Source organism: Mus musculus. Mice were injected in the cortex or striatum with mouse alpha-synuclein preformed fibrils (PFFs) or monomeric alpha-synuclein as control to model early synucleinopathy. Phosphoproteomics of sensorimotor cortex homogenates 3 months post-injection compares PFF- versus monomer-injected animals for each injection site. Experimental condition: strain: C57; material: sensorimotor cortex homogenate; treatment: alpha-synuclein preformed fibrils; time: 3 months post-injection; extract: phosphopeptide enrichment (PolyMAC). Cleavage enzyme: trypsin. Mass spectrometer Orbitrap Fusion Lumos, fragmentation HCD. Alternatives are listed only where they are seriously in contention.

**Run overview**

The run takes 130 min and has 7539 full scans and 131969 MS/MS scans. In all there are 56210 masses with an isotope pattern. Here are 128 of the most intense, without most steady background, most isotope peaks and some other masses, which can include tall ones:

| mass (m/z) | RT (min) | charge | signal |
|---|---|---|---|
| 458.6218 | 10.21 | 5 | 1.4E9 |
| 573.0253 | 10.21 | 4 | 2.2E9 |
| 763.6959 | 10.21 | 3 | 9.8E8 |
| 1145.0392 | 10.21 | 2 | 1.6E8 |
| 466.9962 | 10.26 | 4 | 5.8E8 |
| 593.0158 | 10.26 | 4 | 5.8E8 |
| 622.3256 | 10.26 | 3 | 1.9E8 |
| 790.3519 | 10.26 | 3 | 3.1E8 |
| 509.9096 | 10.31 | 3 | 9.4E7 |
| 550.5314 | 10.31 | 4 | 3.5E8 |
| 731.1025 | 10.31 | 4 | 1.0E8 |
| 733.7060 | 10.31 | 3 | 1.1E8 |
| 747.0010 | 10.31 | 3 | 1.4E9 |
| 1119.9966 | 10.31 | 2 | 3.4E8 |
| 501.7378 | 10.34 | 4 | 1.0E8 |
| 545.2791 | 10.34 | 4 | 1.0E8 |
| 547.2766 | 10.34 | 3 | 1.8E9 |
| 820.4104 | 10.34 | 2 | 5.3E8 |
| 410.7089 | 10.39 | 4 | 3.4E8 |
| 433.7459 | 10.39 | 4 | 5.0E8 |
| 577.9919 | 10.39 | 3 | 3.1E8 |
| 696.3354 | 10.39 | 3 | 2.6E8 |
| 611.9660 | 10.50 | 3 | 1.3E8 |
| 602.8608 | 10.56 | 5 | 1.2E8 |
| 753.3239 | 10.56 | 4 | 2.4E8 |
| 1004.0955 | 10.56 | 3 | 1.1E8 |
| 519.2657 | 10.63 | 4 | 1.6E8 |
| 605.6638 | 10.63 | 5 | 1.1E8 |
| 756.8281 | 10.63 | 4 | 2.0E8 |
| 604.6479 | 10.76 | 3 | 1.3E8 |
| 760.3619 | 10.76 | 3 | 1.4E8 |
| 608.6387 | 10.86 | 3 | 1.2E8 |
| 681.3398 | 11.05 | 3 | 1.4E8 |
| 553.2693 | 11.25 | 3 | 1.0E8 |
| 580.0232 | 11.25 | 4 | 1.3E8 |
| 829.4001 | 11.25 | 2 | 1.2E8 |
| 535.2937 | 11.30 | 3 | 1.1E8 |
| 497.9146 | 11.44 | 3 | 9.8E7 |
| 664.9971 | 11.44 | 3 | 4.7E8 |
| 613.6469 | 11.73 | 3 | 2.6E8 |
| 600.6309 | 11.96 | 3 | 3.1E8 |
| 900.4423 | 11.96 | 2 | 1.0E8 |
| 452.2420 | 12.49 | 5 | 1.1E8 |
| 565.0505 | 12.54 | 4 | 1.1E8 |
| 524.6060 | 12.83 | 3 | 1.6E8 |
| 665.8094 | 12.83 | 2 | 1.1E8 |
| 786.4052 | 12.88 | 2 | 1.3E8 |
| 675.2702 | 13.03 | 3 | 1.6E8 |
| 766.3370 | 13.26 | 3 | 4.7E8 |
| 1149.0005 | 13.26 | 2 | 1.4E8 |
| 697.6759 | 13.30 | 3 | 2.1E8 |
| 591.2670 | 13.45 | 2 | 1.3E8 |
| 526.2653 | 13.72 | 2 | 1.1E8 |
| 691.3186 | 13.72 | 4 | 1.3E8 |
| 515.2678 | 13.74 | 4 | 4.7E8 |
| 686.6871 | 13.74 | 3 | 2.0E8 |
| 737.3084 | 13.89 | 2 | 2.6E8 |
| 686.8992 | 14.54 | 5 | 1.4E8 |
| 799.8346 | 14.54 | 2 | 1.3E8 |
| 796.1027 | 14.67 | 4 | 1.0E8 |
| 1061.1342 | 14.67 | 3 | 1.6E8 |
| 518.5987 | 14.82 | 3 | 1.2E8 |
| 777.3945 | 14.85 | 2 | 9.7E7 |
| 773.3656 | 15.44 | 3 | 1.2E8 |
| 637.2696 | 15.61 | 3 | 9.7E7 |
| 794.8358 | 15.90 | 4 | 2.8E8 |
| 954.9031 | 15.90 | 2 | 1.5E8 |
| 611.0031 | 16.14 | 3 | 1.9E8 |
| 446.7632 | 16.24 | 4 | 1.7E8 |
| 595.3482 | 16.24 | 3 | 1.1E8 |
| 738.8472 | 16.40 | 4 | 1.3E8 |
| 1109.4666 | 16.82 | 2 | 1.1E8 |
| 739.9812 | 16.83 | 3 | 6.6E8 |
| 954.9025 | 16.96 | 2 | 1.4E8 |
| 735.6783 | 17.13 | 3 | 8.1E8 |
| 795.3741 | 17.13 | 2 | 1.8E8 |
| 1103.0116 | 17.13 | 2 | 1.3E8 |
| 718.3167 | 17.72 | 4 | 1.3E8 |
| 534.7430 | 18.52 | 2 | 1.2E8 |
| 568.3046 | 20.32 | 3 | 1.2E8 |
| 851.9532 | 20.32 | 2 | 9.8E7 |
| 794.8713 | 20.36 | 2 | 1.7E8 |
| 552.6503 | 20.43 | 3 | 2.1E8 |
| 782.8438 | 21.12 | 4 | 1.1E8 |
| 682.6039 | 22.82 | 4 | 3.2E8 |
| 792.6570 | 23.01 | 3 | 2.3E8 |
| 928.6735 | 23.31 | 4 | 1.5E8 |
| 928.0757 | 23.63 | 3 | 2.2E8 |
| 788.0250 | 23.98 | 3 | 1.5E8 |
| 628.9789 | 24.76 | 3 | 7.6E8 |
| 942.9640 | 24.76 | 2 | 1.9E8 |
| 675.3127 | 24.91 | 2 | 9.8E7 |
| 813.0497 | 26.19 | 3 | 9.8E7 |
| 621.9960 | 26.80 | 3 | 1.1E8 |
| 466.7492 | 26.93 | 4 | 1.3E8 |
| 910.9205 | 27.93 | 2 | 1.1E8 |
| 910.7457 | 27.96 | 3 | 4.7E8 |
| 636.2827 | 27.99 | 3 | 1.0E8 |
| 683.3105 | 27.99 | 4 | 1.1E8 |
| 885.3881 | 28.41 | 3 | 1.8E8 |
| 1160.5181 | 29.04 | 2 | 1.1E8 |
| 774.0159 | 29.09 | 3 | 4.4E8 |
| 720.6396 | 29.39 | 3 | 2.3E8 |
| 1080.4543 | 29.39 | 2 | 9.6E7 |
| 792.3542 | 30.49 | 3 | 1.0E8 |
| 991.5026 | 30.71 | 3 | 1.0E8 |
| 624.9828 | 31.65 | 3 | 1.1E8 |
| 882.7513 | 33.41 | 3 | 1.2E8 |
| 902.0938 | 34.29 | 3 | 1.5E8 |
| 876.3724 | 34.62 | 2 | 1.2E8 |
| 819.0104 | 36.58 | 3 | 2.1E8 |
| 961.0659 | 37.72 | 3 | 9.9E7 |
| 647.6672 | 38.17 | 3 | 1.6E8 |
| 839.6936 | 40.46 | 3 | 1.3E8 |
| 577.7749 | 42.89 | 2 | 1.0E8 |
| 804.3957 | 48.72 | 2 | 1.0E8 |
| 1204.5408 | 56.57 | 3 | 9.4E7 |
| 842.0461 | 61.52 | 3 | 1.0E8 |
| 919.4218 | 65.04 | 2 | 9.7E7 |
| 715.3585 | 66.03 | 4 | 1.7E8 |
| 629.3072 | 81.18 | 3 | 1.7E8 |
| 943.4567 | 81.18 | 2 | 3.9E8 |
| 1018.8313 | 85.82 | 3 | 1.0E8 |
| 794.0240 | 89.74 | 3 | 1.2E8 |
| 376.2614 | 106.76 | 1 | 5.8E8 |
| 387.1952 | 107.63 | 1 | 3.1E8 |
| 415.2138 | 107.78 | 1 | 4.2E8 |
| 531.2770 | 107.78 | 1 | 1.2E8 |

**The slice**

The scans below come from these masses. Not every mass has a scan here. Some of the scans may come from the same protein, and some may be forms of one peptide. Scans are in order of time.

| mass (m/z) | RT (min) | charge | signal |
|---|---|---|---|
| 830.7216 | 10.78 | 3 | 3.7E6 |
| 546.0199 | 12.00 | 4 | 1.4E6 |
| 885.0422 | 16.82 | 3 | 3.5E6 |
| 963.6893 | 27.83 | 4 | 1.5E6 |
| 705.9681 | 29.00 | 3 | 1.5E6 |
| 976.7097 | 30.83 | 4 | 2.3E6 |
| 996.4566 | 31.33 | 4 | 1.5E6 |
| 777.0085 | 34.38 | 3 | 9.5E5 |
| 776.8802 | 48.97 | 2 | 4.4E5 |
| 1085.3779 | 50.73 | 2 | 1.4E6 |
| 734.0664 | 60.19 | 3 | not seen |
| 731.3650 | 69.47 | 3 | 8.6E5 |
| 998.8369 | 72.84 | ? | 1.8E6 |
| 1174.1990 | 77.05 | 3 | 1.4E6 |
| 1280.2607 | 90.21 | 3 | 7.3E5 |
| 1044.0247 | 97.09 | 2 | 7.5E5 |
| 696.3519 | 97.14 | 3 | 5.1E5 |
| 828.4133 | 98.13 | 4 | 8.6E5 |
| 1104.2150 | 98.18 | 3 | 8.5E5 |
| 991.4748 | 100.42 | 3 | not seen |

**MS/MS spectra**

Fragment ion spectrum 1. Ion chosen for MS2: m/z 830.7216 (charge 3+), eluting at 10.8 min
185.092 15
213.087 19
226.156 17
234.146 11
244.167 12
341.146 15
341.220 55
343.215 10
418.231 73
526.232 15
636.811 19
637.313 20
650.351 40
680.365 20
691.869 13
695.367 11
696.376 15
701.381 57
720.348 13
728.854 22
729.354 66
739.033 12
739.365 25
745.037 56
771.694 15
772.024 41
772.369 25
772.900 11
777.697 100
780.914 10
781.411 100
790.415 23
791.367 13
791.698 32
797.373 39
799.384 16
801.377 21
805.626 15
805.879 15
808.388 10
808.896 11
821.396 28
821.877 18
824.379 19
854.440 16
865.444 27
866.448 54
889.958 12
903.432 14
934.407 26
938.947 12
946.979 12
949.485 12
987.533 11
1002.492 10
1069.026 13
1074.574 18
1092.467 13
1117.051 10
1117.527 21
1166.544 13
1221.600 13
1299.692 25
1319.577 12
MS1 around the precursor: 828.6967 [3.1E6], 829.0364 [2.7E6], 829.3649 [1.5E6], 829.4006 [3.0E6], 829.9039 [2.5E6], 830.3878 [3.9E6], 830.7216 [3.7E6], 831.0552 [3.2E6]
Plausible peptides:
1. ASPDQNASTHT(+79.97)PQSSAKPSVPSSK via the M+1 peak: likely
2. ASPDQNAS(+79.97)THTPQSSAKPSVPSSK via the M+1 peak: long shot
3. ASPDQNAST(+79.97)HTPQSSAKPSVPSSK via the M+1 peak: long shot
Labelled peaks (best match): y2 (234.146); y4 (418.231); y7 (701.381); y10 (987.533); y11 (1074.574); y13 (1299.692); y13^2+ (650.351); y17^2+ (903.432); y18^2+ (938.947); y21^2+ (1117.527); y22^3+ (777.697); y14-H3PO4^2+ (691.869); y17-H3PO4^2+ (854.440); y18-H3PO4^2+ (889.958); y19-H3PO4^2+ (946.979); y22-H3PO4^2+ (1117.051); b11-H3PO4 (1092.467); b18-H2O^2+ (934.407); p-H2O^3+ (824.379); int PDQ (341.146)

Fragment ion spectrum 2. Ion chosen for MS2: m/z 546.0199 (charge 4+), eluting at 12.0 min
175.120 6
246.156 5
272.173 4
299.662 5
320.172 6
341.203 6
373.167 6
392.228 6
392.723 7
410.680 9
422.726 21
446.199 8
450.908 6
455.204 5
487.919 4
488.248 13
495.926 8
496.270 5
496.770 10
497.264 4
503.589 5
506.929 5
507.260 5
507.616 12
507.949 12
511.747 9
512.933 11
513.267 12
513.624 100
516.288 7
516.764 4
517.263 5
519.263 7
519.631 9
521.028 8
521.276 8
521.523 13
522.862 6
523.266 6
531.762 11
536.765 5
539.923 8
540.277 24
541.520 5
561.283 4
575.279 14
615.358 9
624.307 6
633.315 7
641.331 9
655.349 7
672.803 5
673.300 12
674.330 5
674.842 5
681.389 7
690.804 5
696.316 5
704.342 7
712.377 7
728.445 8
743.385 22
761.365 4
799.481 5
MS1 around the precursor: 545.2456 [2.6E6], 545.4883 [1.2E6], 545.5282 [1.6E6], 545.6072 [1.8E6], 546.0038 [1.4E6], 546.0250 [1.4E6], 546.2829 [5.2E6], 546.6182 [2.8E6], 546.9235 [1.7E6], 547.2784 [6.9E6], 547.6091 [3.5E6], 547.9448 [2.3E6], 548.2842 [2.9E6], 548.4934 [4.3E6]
Plausible peptides:
1. RM(+15.99)S(+79.97)PKPELTEDQKQEIR: very likely
Labelled peaks: y1 (175.120); y8^2+ (523.266); y12^2+ (743.385); y12^3+ (495.926); b11^2+ (690.804); y6-H2O^2+ (392.228); y6-NH3^2+ (392.723); b3-H3PO4 (373.167); b5-H3PO4^2+ (299.662); p-H3PO4^4+ (521.523); p-H2O^4+ (541.520)

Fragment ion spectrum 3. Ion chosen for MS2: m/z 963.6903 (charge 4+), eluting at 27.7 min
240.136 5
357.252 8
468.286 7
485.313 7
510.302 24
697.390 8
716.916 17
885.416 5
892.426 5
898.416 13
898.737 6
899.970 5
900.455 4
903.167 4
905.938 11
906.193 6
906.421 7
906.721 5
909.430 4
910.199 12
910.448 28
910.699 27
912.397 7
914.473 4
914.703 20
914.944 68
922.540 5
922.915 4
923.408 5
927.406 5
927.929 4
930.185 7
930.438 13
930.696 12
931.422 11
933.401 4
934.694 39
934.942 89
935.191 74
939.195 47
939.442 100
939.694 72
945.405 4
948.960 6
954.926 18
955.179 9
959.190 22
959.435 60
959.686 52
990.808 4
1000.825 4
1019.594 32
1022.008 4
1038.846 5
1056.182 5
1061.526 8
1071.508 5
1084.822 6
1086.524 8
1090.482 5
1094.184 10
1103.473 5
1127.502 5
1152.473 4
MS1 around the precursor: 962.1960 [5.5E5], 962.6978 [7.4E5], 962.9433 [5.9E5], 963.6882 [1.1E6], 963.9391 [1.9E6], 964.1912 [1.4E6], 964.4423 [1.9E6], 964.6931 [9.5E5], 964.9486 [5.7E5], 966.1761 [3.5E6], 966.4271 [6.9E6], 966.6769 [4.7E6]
Plausible peptides:
1. ESEKS(+79.97)LENETLNKEEDC(+57.02)HS(+79.97)PTSKPPKPDQPLK: toss-up
2. ES(+79.97)EKSLENETLNKEEDC(+57.02)HS(+79.97)PTSKPPKPDQPLK: toss-up
Labelled peaks (best match): y3 (357.252); y4 (485.313); y6 (697.390); y8 (922.540); y9 (1019.594); y9^2+ (510.302); y13^2+ (716.916); y16^2+ (948.960); y31^4+ (931.422); y4-NH3 (468.286); y16-H3PO4^2+ (899.970); y18-H3PO4^2+ (1022.008); y19-H3PO4^2+ (1086.524); b15-NH3^2+ (912.397); p-H3PO4^4+ (939.195); p-H2O^4+ (959.190); p-NH3^4+ (959.435); p-H3PO4^4+ M+1 (939.442); p-H3PO4^4+ M+2 (939.694); p-NH3^4+ M+1 (959.686)

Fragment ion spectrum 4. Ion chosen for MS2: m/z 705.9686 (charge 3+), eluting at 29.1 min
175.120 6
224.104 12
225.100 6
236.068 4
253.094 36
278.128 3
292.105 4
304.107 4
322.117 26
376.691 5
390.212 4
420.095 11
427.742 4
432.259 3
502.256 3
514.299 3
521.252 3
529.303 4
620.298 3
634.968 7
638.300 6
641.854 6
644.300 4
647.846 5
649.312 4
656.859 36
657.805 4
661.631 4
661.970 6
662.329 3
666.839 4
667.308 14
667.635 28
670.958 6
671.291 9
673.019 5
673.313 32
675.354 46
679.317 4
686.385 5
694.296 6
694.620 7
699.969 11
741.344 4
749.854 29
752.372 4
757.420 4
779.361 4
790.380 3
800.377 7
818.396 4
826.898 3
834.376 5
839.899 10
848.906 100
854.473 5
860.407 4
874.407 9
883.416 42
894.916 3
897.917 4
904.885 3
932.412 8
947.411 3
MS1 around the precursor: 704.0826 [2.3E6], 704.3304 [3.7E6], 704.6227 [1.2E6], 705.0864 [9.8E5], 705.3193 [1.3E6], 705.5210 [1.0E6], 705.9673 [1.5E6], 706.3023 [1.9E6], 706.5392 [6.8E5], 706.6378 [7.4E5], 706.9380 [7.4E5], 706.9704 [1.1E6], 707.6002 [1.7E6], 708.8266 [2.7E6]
Plausible peptides:
1. DHS(+79.97)PTPSVFNSDEERYR: very likely
Labelled peaks: y1 (175.120); y5 (752.372); y5^2+ (376.691); y10^2+ (657.805); y12^2+ (749.854); y13^2+ (800.377); y14^2+ (848.906); y15^2+ (932.412); b2 (253.094); b3 (420.095); y12-NH3^2+ (741.344); y14-H2O^2+ (839.899); y15-H3PO4^2+ (883.416); b3-H3PO4 (322.117); a2 (225.100); p-H3PO4^3+ (673.313); p-H2O^3+ (699.969)

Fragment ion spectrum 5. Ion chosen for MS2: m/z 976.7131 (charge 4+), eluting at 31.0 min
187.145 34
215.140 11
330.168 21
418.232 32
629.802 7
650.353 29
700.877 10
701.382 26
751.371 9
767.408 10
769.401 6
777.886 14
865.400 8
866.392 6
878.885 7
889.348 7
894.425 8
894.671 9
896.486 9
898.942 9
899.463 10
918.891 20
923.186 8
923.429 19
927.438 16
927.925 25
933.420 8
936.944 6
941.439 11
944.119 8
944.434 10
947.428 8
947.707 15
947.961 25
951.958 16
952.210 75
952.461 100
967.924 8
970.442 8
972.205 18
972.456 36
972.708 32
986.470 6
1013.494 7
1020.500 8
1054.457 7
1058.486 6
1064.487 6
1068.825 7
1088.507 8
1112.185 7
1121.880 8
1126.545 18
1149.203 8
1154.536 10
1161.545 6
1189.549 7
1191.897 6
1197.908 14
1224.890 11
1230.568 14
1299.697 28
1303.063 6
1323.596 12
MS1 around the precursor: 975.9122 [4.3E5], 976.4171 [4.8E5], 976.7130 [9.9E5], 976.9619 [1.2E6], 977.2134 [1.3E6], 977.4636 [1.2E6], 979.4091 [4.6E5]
Plausible peptides:
1. TIDLGAAAHYT(+79.97)GDKASPDQN(+0.98)ASTHTPQSSAKPSVPSSK: likely
2. TIDLGAAAHYT(+79.97)GDKASPDQ(+0.98)NASTHTPQSSAKPSVPSSK: long shot
Labelled peaks (best match): y4 (418.232); y7 (701.382); y13 (1299.697); y13^2+ (650.353); y14^2+ (700.877); y15^2+ (769.401); y20^2+ (1020.500); y22^2+ (1126.545); y22^3+ (751.371); y30^3+ (1064.487); y34^3+ (1154.536); y35^4+ (894.425); y36^3+ (1230.568); b2 (215.140); b3 (330.168); b10 (1013.494); b20^2+ (1054.457); b25^2+ (1303.063); y23-NH3^2+ (1161.545); b16-H3PO4^2+ (777.886); b17-H2O^2+ (866.392); b19-H3PO4^2+ (947.961); a2 (187.145); p-H3PO4^4+ (952.210); p-H2O^4+ (972.205); p-NH3^4+ (972.456); y35^4+ M+1 (894.671); p-H3PO4^4+ M+1 (952.461); p-NH3^4+ M+1 (972.708)

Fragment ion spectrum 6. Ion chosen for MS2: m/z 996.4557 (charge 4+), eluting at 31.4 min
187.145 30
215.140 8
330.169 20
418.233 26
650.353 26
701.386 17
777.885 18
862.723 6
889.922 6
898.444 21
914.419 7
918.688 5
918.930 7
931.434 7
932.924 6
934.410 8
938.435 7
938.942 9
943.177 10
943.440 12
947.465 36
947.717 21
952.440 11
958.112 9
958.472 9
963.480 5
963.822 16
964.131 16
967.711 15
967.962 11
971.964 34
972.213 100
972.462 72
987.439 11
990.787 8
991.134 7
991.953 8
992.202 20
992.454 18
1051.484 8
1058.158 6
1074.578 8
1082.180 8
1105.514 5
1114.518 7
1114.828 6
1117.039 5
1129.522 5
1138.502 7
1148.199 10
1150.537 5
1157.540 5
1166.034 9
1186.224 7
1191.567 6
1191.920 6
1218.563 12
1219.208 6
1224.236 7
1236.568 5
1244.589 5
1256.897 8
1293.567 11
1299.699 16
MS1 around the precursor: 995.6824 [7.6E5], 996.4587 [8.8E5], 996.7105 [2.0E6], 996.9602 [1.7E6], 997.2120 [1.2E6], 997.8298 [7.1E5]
Plausible peptides:
1. TIDLGAAAHYTGDKAS(+79.97)PDQNAS(+79.97)THTPQSSAKPSVPSSK: long shot
2. TIDLGAAAHYTGDKAS(+79.97)PDQNASTHT(+79.97)PQSSAKPSVPSSK: long shot
3. TIDLGAAAHYTGDKAS(+79.97)PDQNAST(+79.97)HTPQSSAKPSVPSSK: long shot
Labelled peaks (best match): y4 (418.233); y7 (701.386); y11 (1074.578); y13 (1299.699); y13^2+ (650.353); y18^2+ (938.942); y22^2+ (1166.034); y28^3+ (990.787); y35^3+ (1218.563); y36^3+ (1256.897); b2 (215.140); b3 (330.169); b18^2+ (932.924); y20-NH3^2+ (1051.484); y22-H3PO4^2+ (1117.039); y22-NH3^2+ (1157.540); b16-H3PO4^2+ (777.885); b25-H3PO4^2+ (1293.567); a2 (187.145); p-H3PO4^4+ (971.964); p-H2O^4+ (991.953); p-NH3^4+ (992.202); p-H3PO4^4+ M+1 (972.213); p-H3PO4^4+ M+2 (972.462); p-NH3^4+ M+1 (992.454)

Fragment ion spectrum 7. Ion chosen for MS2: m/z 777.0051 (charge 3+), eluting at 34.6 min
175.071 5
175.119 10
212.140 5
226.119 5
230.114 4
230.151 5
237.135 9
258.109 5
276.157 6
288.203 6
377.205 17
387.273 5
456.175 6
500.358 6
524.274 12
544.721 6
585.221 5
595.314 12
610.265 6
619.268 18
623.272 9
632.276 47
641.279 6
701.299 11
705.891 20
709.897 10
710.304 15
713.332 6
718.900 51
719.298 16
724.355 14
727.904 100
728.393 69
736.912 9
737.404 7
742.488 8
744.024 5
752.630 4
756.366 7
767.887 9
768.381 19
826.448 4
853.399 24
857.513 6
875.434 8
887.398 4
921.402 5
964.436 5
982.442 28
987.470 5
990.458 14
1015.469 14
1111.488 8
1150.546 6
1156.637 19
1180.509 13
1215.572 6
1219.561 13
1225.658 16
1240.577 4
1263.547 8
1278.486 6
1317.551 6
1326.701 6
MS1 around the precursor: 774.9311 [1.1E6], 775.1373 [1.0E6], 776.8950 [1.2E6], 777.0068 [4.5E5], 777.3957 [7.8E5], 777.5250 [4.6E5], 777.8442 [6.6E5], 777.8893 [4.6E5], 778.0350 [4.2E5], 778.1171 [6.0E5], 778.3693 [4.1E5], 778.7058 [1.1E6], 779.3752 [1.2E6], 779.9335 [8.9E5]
Plausible peptides:
1. DRTAPSAGMQPQPSLC(+57.02)S(+79.97)SAMR via the M+1 peak: long shot
2. DRTAPSAGMQPQPSLC(+57.02)SS(+79.97)AMR via the M+1 peak: long shot
3. DRTAPSAGMQPQPS(+79.97)LC(+57.02)SSAMR via the M+1 peak: long shot
Labelled peaks (best match): y1 (175.119); y9^2+ (544.721); b8 (756.366); b9 (887.398); b10 (1015.469); b12 (1240.577); y9-H3PO4 (990.458); y11-H3PO4 (1215.572); a10 (987.470); p-H3PO4^3+ (744.024)

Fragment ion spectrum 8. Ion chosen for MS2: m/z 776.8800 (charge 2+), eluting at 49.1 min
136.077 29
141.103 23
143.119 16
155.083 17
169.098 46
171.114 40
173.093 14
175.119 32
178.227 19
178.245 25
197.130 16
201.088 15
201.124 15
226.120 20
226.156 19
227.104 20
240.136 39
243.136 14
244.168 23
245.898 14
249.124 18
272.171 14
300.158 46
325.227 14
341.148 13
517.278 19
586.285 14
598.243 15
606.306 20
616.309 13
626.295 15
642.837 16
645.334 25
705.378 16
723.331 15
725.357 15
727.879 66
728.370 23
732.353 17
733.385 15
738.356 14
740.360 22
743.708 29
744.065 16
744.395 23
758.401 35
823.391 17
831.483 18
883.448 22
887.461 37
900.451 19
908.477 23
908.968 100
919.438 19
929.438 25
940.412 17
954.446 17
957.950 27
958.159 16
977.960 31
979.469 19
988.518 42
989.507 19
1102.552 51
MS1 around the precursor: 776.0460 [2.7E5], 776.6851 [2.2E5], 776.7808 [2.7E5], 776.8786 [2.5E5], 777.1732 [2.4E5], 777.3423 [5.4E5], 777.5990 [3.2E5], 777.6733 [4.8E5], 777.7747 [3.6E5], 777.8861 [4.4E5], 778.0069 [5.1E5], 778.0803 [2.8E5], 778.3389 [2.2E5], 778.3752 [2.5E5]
Plausible peptides:
1. LGS(+79.97)INTELQDVQR: near certain
Labelled peaks: y1 (175.119); y4 (517.278); y5 (645.334); y7 (887.461); y8 (988.518); y9 (1102.552); b2 (171.114); y11-H3PO4^2+ (642.837); b3-H3PO4 (240.136); a2 (143.119); p-H3PO4^2+ (727.879)

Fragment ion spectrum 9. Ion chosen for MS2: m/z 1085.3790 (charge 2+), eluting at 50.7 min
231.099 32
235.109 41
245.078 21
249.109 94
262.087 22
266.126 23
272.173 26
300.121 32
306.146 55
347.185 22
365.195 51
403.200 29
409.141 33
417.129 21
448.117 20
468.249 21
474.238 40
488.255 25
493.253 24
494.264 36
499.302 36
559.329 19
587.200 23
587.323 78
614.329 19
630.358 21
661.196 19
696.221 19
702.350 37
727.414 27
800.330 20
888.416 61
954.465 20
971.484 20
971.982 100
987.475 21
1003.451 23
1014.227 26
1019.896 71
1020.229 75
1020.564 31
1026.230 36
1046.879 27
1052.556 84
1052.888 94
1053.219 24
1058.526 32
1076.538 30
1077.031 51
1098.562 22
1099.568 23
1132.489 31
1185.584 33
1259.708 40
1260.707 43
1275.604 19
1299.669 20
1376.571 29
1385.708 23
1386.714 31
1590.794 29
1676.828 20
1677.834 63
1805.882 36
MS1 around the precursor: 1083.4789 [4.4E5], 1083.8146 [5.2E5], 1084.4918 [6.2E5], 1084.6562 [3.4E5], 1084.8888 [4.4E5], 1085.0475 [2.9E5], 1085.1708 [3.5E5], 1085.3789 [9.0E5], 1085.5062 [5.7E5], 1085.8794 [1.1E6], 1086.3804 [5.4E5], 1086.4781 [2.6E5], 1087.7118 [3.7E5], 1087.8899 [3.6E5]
Plausible peptides:
1. YAALS(+79.97)VDGEDEDEGDDC(+57.02)TE: near certain
Labelled peaks: y2 (249.109); y3 (409.141); y6 (696.221); b2 (235.109); b3 (306.146); b7 (800.330); y2-H2O (231.099); b5-H3PO4 (488.255); b6-H3PO4 (587.323); b7-H3PO4 (702.350); b9-H3PO4 (888.416); b10-H3PO4 (1003.451); b11-H3PO4 (1132.489); int DGED (417.129); int GDDC(+57.02) (448.117)

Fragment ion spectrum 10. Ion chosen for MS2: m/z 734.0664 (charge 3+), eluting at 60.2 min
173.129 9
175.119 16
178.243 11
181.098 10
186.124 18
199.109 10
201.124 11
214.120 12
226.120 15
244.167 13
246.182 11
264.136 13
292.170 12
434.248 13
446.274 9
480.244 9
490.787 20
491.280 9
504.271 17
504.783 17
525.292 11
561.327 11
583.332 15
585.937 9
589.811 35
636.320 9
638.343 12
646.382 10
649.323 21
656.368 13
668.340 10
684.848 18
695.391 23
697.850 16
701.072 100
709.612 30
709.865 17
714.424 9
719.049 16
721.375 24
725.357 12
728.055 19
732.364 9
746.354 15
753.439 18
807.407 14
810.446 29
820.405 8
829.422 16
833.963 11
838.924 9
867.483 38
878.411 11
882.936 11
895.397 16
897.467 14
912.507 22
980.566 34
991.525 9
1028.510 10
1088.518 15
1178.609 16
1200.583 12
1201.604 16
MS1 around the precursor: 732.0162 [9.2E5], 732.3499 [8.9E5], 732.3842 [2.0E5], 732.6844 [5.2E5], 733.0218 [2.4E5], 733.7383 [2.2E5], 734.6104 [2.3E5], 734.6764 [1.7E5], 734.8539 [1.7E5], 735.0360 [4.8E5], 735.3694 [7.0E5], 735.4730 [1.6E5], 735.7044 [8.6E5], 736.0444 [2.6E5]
Plausible peptides:
1. LREQTLS(+79.97)PTIINGLHSIAR via the M+1 peak: likely
2. LREQT(+79.97)LSPTIINGLHSIAR via the M+1 peak: long shot
Labelled peaks (best match): y1 (175.119); y4 (446.274); y5 (583.332); y5^2+ (292.170); y7 (753.439); y8 (867.483); y8^2+ (434.248); y9 (980.566); y9^2+ (490.787); y12^2+ (646.382); b7-H3PO4 (810.446); b9-H2O (1088.518); b9-H3PO4^2+ (504.783); b10-H2O (1201.604); b10-H3PO4^2+ (561.327); p-H3PO4^3+ (701.072); p-NH3^3+ (728.055)

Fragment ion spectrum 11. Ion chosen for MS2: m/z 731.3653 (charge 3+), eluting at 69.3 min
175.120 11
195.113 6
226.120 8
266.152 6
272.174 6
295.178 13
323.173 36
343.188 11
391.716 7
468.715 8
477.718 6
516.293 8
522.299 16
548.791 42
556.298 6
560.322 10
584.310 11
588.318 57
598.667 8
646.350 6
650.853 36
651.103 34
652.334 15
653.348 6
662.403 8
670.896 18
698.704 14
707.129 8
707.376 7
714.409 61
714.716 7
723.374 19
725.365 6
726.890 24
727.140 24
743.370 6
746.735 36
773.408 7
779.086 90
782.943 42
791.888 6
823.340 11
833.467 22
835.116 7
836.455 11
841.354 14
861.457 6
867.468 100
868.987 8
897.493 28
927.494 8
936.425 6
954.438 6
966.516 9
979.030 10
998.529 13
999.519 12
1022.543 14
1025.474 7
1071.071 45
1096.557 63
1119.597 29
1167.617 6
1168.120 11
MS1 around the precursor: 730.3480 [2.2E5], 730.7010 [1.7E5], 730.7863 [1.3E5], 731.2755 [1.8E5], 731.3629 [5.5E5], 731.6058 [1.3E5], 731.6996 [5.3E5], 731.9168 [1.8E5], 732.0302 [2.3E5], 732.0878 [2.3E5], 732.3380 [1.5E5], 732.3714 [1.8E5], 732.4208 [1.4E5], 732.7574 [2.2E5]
Plausible peptides:
1. RTS(+79.97)SLDTLAAPYLAGHWPR: toss-up
2. RTSS(+79.97)LDTLAAPYLAGHWPR: toss-up
3. RT(+79.97)SSLDTLAAPYLAGHWPR: long shot
Labelled peaks (best match): y1 (175.120); y2 (272.174); y5 (652.334); y6 (723.374); y7 (836.455); y8 (999.519); y9 (1096.557); y9^2+ (548.791); y10 (1167.617); y10^2+ (584.310); y13^2+ (726.890); b7 (841.354); b8 (954.438); b8^2+ (477.718); b9 (1025.474); b7-H3PO4 (743.370); b7-H2O (823.340); b8-H2O (936.425); b8-H2O^2+ (468.715); b9-H3PO4 (927.494); b10-H3PO4 (998.529); p-H3PO4^3+ (698.704); p-H2O^3+ (725.365)

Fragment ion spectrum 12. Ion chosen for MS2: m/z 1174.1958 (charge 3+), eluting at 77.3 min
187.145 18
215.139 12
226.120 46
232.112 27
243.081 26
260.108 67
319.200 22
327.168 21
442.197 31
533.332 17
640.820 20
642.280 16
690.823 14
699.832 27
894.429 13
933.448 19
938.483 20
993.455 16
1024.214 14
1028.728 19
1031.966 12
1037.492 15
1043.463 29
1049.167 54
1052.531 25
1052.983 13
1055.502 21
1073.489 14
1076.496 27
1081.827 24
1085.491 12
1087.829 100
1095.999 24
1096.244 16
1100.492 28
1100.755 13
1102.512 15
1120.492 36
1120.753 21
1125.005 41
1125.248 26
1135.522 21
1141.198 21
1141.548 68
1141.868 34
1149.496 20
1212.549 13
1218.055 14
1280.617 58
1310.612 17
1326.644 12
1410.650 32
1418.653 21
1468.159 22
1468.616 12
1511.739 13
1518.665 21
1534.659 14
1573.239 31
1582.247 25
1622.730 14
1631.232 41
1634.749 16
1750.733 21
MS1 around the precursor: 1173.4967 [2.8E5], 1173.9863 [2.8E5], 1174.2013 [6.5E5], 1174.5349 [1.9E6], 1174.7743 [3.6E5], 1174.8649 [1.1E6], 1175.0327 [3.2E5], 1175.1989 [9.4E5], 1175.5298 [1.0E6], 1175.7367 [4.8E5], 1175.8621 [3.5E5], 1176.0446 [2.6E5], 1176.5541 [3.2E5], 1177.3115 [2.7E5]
Plausible peptides:
1. VC(+57.02)PQTDAENATDNKLISESS(+79.97)PMNEFETLTAK: likely
2. VC(+57.02)PQTDAENATDNKLISES(+79.97)SPMNEFETLTAK: long shot
Labelled peaks (best match): y3 (319.200); y5 (533.332); y8 (938.483); y9 (1052.531); y11 (1280.617); y11^2+ (640.820); y13 (1534.659); y15 (1750.733); y18^2+ (1052.983); y21^2+ (1218.055); y23^2+ (1310.612); y25^2+ (1410.650); y26^2+ (1468.159); y27^2+ (1518.665); y29^2+ (1631.232); y29^3+ (1087.829); b2 (260.108); b19^2+ (1037.492); y29-H3PO4^2+ (1582.247); y29-NH3^2+ (1622.730); b21-H3PO4^2+ (1120.492); a2 (232.112); p-H3PO4^3+ (1141.548); int PQT (327.168); int PQTD (442.197); int PQTDAE (642.280)

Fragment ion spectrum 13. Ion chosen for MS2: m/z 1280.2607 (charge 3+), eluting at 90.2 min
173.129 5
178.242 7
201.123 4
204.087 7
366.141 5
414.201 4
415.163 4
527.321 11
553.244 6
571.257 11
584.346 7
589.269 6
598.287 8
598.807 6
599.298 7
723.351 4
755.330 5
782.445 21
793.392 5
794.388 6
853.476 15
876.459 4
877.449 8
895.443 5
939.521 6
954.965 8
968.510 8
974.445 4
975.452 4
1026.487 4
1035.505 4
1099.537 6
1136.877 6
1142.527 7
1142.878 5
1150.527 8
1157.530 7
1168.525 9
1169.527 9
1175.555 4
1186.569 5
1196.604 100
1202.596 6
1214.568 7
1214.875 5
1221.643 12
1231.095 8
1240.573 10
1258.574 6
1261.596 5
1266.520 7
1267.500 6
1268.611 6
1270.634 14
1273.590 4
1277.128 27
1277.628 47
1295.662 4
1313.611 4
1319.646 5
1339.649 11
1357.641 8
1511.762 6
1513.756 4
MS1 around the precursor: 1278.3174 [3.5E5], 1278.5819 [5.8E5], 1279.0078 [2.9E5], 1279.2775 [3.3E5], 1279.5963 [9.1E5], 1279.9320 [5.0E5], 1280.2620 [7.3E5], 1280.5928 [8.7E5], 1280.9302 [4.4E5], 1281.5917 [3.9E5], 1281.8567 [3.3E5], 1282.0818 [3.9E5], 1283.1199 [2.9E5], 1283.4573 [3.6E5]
Plausible peptides:
1. TSPSSFPS(+79.97)PSTQPPGPSWTATFDTVPMDAPTGPPVSK via the M+2 peak: long shot
2. TS(+79.97)PSSFPSPSTQPPGPSWTATFDTVPMDAPTGPPVSK via the M+2 peak: long shot
3. TSPSS(+79.97)FPSPSTQPPGPSWTATFDTVPMDAPTGPPVSK via the M+2 peak: long shot
4. TSPS(+79.97)SFPSPSTQPPGPSWTATFDTVPMDAPTGPPVSK via the M+2 peak: long shot
Labelled peaks (best match): y5 (527.321); y6 (584.346); y8 (782.445); y9 (853.476); y10 (968.510); y12 (1196.604); y12^2+ (598.807); y13 (1295.662); y15 (1511.762); y25^2+ (1277.128); y25-NH3^2+ (1268.611); b6-H2O (589.269); b12-H2O (1266.520); b12-NH3 (1267.500); p-H2O^3+ (1273.590); int TV-CO (173.129); int TV (201.123); int PSTQ (414.201); y25^2+ M+1 (1277.628)

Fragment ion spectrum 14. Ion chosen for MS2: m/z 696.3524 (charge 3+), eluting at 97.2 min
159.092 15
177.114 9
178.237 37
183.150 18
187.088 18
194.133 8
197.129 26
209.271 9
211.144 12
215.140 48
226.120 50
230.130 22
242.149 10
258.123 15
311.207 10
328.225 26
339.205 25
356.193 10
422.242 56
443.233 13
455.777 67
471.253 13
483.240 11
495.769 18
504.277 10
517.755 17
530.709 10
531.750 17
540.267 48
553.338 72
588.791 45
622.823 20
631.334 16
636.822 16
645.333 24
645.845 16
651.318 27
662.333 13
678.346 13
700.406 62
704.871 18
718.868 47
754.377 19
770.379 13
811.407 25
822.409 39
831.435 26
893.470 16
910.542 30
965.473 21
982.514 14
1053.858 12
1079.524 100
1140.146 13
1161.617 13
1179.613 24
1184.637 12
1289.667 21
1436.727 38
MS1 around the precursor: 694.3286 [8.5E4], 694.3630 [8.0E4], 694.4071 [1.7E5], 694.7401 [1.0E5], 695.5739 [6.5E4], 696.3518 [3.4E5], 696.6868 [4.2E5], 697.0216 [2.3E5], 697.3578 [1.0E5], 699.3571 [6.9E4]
Plausible peptides:
1. AWGRPWGPGNPIFPQLT(+79.97)L: near certain
Labelled peaks: y5 (651.318); b2 (258.123); b4 (471.253); b6 (754.377); b7 (811.407); b9 (965.473); b9^2+ (483.240); b10 (1079.524); b10^2+ (540.267); b11^2+ (588.791); b12 (1289.667); b12^2+ (645.333); b13 (1436.727); b13^2+ (718.868); b15^2+ (831.435); y2-H3PO4 (215.140); y3-H3PO4 (328.225); y5-H3PO4 (553.338); y6-H3PO4 (700.406); y7-H2O (893.470); y8-H3PO4 (910.542); b10-NH3^2+ (531.750); b12-NH3^2+ (636.822); b15-H2O^2+ (822.409); a2 (230.130); int PI-CO (183.150); int PI (211.144); int PQ (226.120); int QL (242.149); int PQL (339.205); immonium W (159.092)

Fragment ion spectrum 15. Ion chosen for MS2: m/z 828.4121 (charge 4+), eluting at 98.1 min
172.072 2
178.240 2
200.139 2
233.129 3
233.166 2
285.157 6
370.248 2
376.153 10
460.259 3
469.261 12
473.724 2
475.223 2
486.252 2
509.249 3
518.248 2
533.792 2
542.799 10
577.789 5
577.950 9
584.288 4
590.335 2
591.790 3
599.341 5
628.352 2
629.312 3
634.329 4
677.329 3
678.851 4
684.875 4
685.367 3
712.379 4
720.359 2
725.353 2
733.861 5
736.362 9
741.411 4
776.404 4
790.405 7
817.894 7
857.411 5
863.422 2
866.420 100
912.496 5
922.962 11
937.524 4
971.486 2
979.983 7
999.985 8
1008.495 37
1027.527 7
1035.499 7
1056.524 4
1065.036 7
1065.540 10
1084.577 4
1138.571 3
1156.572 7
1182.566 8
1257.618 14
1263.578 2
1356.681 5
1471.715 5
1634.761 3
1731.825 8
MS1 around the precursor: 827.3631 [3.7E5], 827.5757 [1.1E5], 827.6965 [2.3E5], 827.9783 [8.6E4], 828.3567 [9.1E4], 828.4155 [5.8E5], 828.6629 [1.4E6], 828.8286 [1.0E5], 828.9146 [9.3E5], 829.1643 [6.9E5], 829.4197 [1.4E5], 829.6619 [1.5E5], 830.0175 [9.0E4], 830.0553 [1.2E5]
Plausible peptides:
1. LPKS(+79.97)PPYTAFLGNLPYDVTEDSIKDFFR: very likely
Labelled peaks: y3 (469.261); y4 (584.288); y5 (712.379); y7 (912.496); y8 (1027.527); y9 (1156.572); y10 (1257.618); y10^2+ (629.312); y11 (1356.681); y11^2+ (678.851); y12 (1471.715); y12^2+ (736.362); y13^2+ (817.894); y14 (1731.825); y14^2+ (866.420); y14^3+ (577.950); y15^2+ (922.962); y16^2+ (979.983); y17^2+ (1008.495); y18^2+ (1065.036); y19^2+ (1138.571); b9 (1035.499); b9^2+ (518.248); b10 (1182.566); b10^2+ (591.790); b13^2+ (733.861); b14^2+ (790.405); y14-H2O^2+ (857.411); y17-NH3^2+ (999.985); y18-NH3^2+ (1056.524); b8-H2O^2+ (473.724); b9-H3PO4 (937.524); b9-H2O^2+ (509.249); b10-H3PO4^2+ (542.799); b11-H3PO4^2+ (599.341); b13-H3PO4^2+ (684.875); b13-NH3^2+ (725.353); b14-H3PO4^2+ (741.411); int GN (172.072); int LGN (285.157); int PYD (376.153); int PYDV (475.223); int PPYTAF (677.329); y18^2+ M+1 (1065.540)

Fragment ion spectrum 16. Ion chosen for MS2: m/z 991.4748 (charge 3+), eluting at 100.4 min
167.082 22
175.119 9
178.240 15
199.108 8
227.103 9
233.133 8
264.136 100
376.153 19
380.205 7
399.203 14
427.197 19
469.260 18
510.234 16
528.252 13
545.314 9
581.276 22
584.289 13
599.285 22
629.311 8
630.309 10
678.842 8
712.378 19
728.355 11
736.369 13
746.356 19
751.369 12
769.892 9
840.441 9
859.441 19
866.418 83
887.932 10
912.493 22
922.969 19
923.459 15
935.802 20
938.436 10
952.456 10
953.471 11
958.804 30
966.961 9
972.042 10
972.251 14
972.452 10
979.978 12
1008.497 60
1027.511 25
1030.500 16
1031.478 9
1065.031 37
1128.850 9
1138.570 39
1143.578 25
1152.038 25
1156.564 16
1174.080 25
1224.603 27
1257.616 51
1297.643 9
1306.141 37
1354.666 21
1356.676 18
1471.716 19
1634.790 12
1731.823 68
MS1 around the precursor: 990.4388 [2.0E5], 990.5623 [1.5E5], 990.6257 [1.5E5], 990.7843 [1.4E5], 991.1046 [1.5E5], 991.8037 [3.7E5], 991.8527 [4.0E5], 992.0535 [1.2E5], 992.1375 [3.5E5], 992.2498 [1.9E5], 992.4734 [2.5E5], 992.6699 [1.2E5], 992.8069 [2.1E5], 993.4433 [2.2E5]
Relative to scan 15, this peptide measures about 338.22 Da lighter. Recurring here: scan 15's y12^2+, y14, y14^2+, y15^2+, y16^2+, y17^2+, y18^2+ and y19^2+.
Plausible peptides:
1. S(+79.97)PPYTAFLGNLPYDVTEDSIKDFFR: near certain
Labelled peaks: y1 (175.119); y3 (469.260); y4 (584.289); y5 (712.378); y7 (912.493); y8 (1027.511); y9 (1156.564); y10 (1257.616); y10^2+ (629.311); y11 (1356.676); y11^2+ (678.842); y12 (1471.716); y12^2+ (736.369); y13 (1634.790); y14 (1731.823); y14^2+ (866.418); y15^2+ (922.969); y16^2+ (979.978); y17^2+ (1008.497); y18^2+ (1065.031); y19^2+ (1138.570); y20^2+ (1174.080); y21^2+ (1224.603); y22^2+ (1306.141); y23^2+ (1354.666); y24^3+ (935.802); y22-NH3^2+ (1297.643); b2-H3PO4 (167.082); b3-H3PO4 (264.136); b4-H3PO4 (427.197); b5-H3PO4 (528.252); b6-H3PO4 (599.285); b7-H3PO4 (746.356); b8-H3PO4 (859.441); b10-H3PO4 (1030.500); b11-H3PO4 (1143.578); p-H3PO4^3+ (958.804); int PYD (376.153)

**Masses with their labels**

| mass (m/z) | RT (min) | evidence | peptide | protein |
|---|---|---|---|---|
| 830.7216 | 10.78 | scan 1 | ASPDQNASTHT(+79.97)PQSSAKPSVPSSK via the M+1 peak (site uncertain) | Clint1 |
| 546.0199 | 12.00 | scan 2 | RM(+15.99)S(+79.97)PKPELTEDQKQEIR | Cetn2 |
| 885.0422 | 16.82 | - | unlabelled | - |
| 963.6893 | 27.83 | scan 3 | ESEKS(+79.97)LENETLNKEEDC(+57.02)HS(+79.97)PTSKPPKPDQPLK (site uncertain) | Eif4b |
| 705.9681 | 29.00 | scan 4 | DHS(+79.97)PTPSVFNSDEERYR | Fip1l1 |
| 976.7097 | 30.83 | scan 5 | TIDLGAAAHYT(+79.97)GDKASPDQN(+0.98)ASTHTPQSSAKPSVPSSK (uncertain) | Clint1 |
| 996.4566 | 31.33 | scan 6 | TIDLGAAAHYTGDKAS(+79.97)PDQNAS(+79.97)THTPQSSAKPSVPSSK (only a guess) | Clint1, if the peptide is right |
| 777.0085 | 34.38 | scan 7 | DRTAPSAGMQPQPSLC(+57.02)S(+79.97)SAMR via the M+1 peak (only a guess) | Camk2g, if the peptide is right |
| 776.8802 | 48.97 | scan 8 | LGS(+79.97)INTELQDVQR | Sec22b |
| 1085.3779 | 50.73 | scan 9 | YAALS(+79.97)VDGEDEDEGDDC(+57.02)TE | Eif4b |
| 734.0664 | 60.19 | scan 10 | LREQTLS(+79.97)PTIINGLHSIAR via the M+1 peak (site uncertain) | Sec31a |
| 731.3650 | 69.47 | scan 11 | RTS(+79.97)SLDTLAAPYLAGHWPR (site uncertain) | Fam117b |
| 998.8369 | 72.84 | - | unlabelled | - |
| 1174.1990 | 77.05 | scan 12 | VC(+57.02)PQTDAENATDNKLISESS(+79.97)PMNEFETLTAK (site uncertain) | Kif21a |
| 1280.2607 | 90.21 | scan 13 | TSPSSFPS(+79.97)PSTQPPGPSWTATFDTVPMDAPTGPPVSK via the M+2 peak (only a guess) | Ppp6r1, if the peptide is right |
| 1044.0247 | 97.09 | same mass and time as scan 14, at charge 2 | AWGRPWGPGNPIFPQLT(+79.97)L | Gpr162 |
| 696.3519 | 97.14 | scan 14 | AWGRPWGPGNPIFPQLT(+79.97)L | Gpr162 |
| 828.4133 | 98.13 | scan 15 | LPKS(+79.97)PPYTAFLGNLPYDVTEDSIKDFFR | Eif4b |
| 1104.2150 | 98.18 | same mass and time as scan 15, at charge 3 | LPKS(+79.97)PPYTAFLGNLPYDVTEDSIKDFFR | Eif4b |
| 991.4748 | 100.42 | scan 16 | S(+79.97)PPYTAFLGNLPYDVTEDSIKDFFR | Eif4b |

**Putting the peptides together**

- Scans 1 and 5: 2 peptides of Clathrin interactor 1 (Clint1, Q99KN9). These scans cover residues 292-329 of its 631 residues. Scan 6 may belong here too.
- Scans 3, 9, 15 and 16: 4 peptides of Eukaryotic translation initiation factor 4B (Eif4b, Q8BGD9). These scans cover residues 90-117, 441-472 and 593-611 of its 611 residues.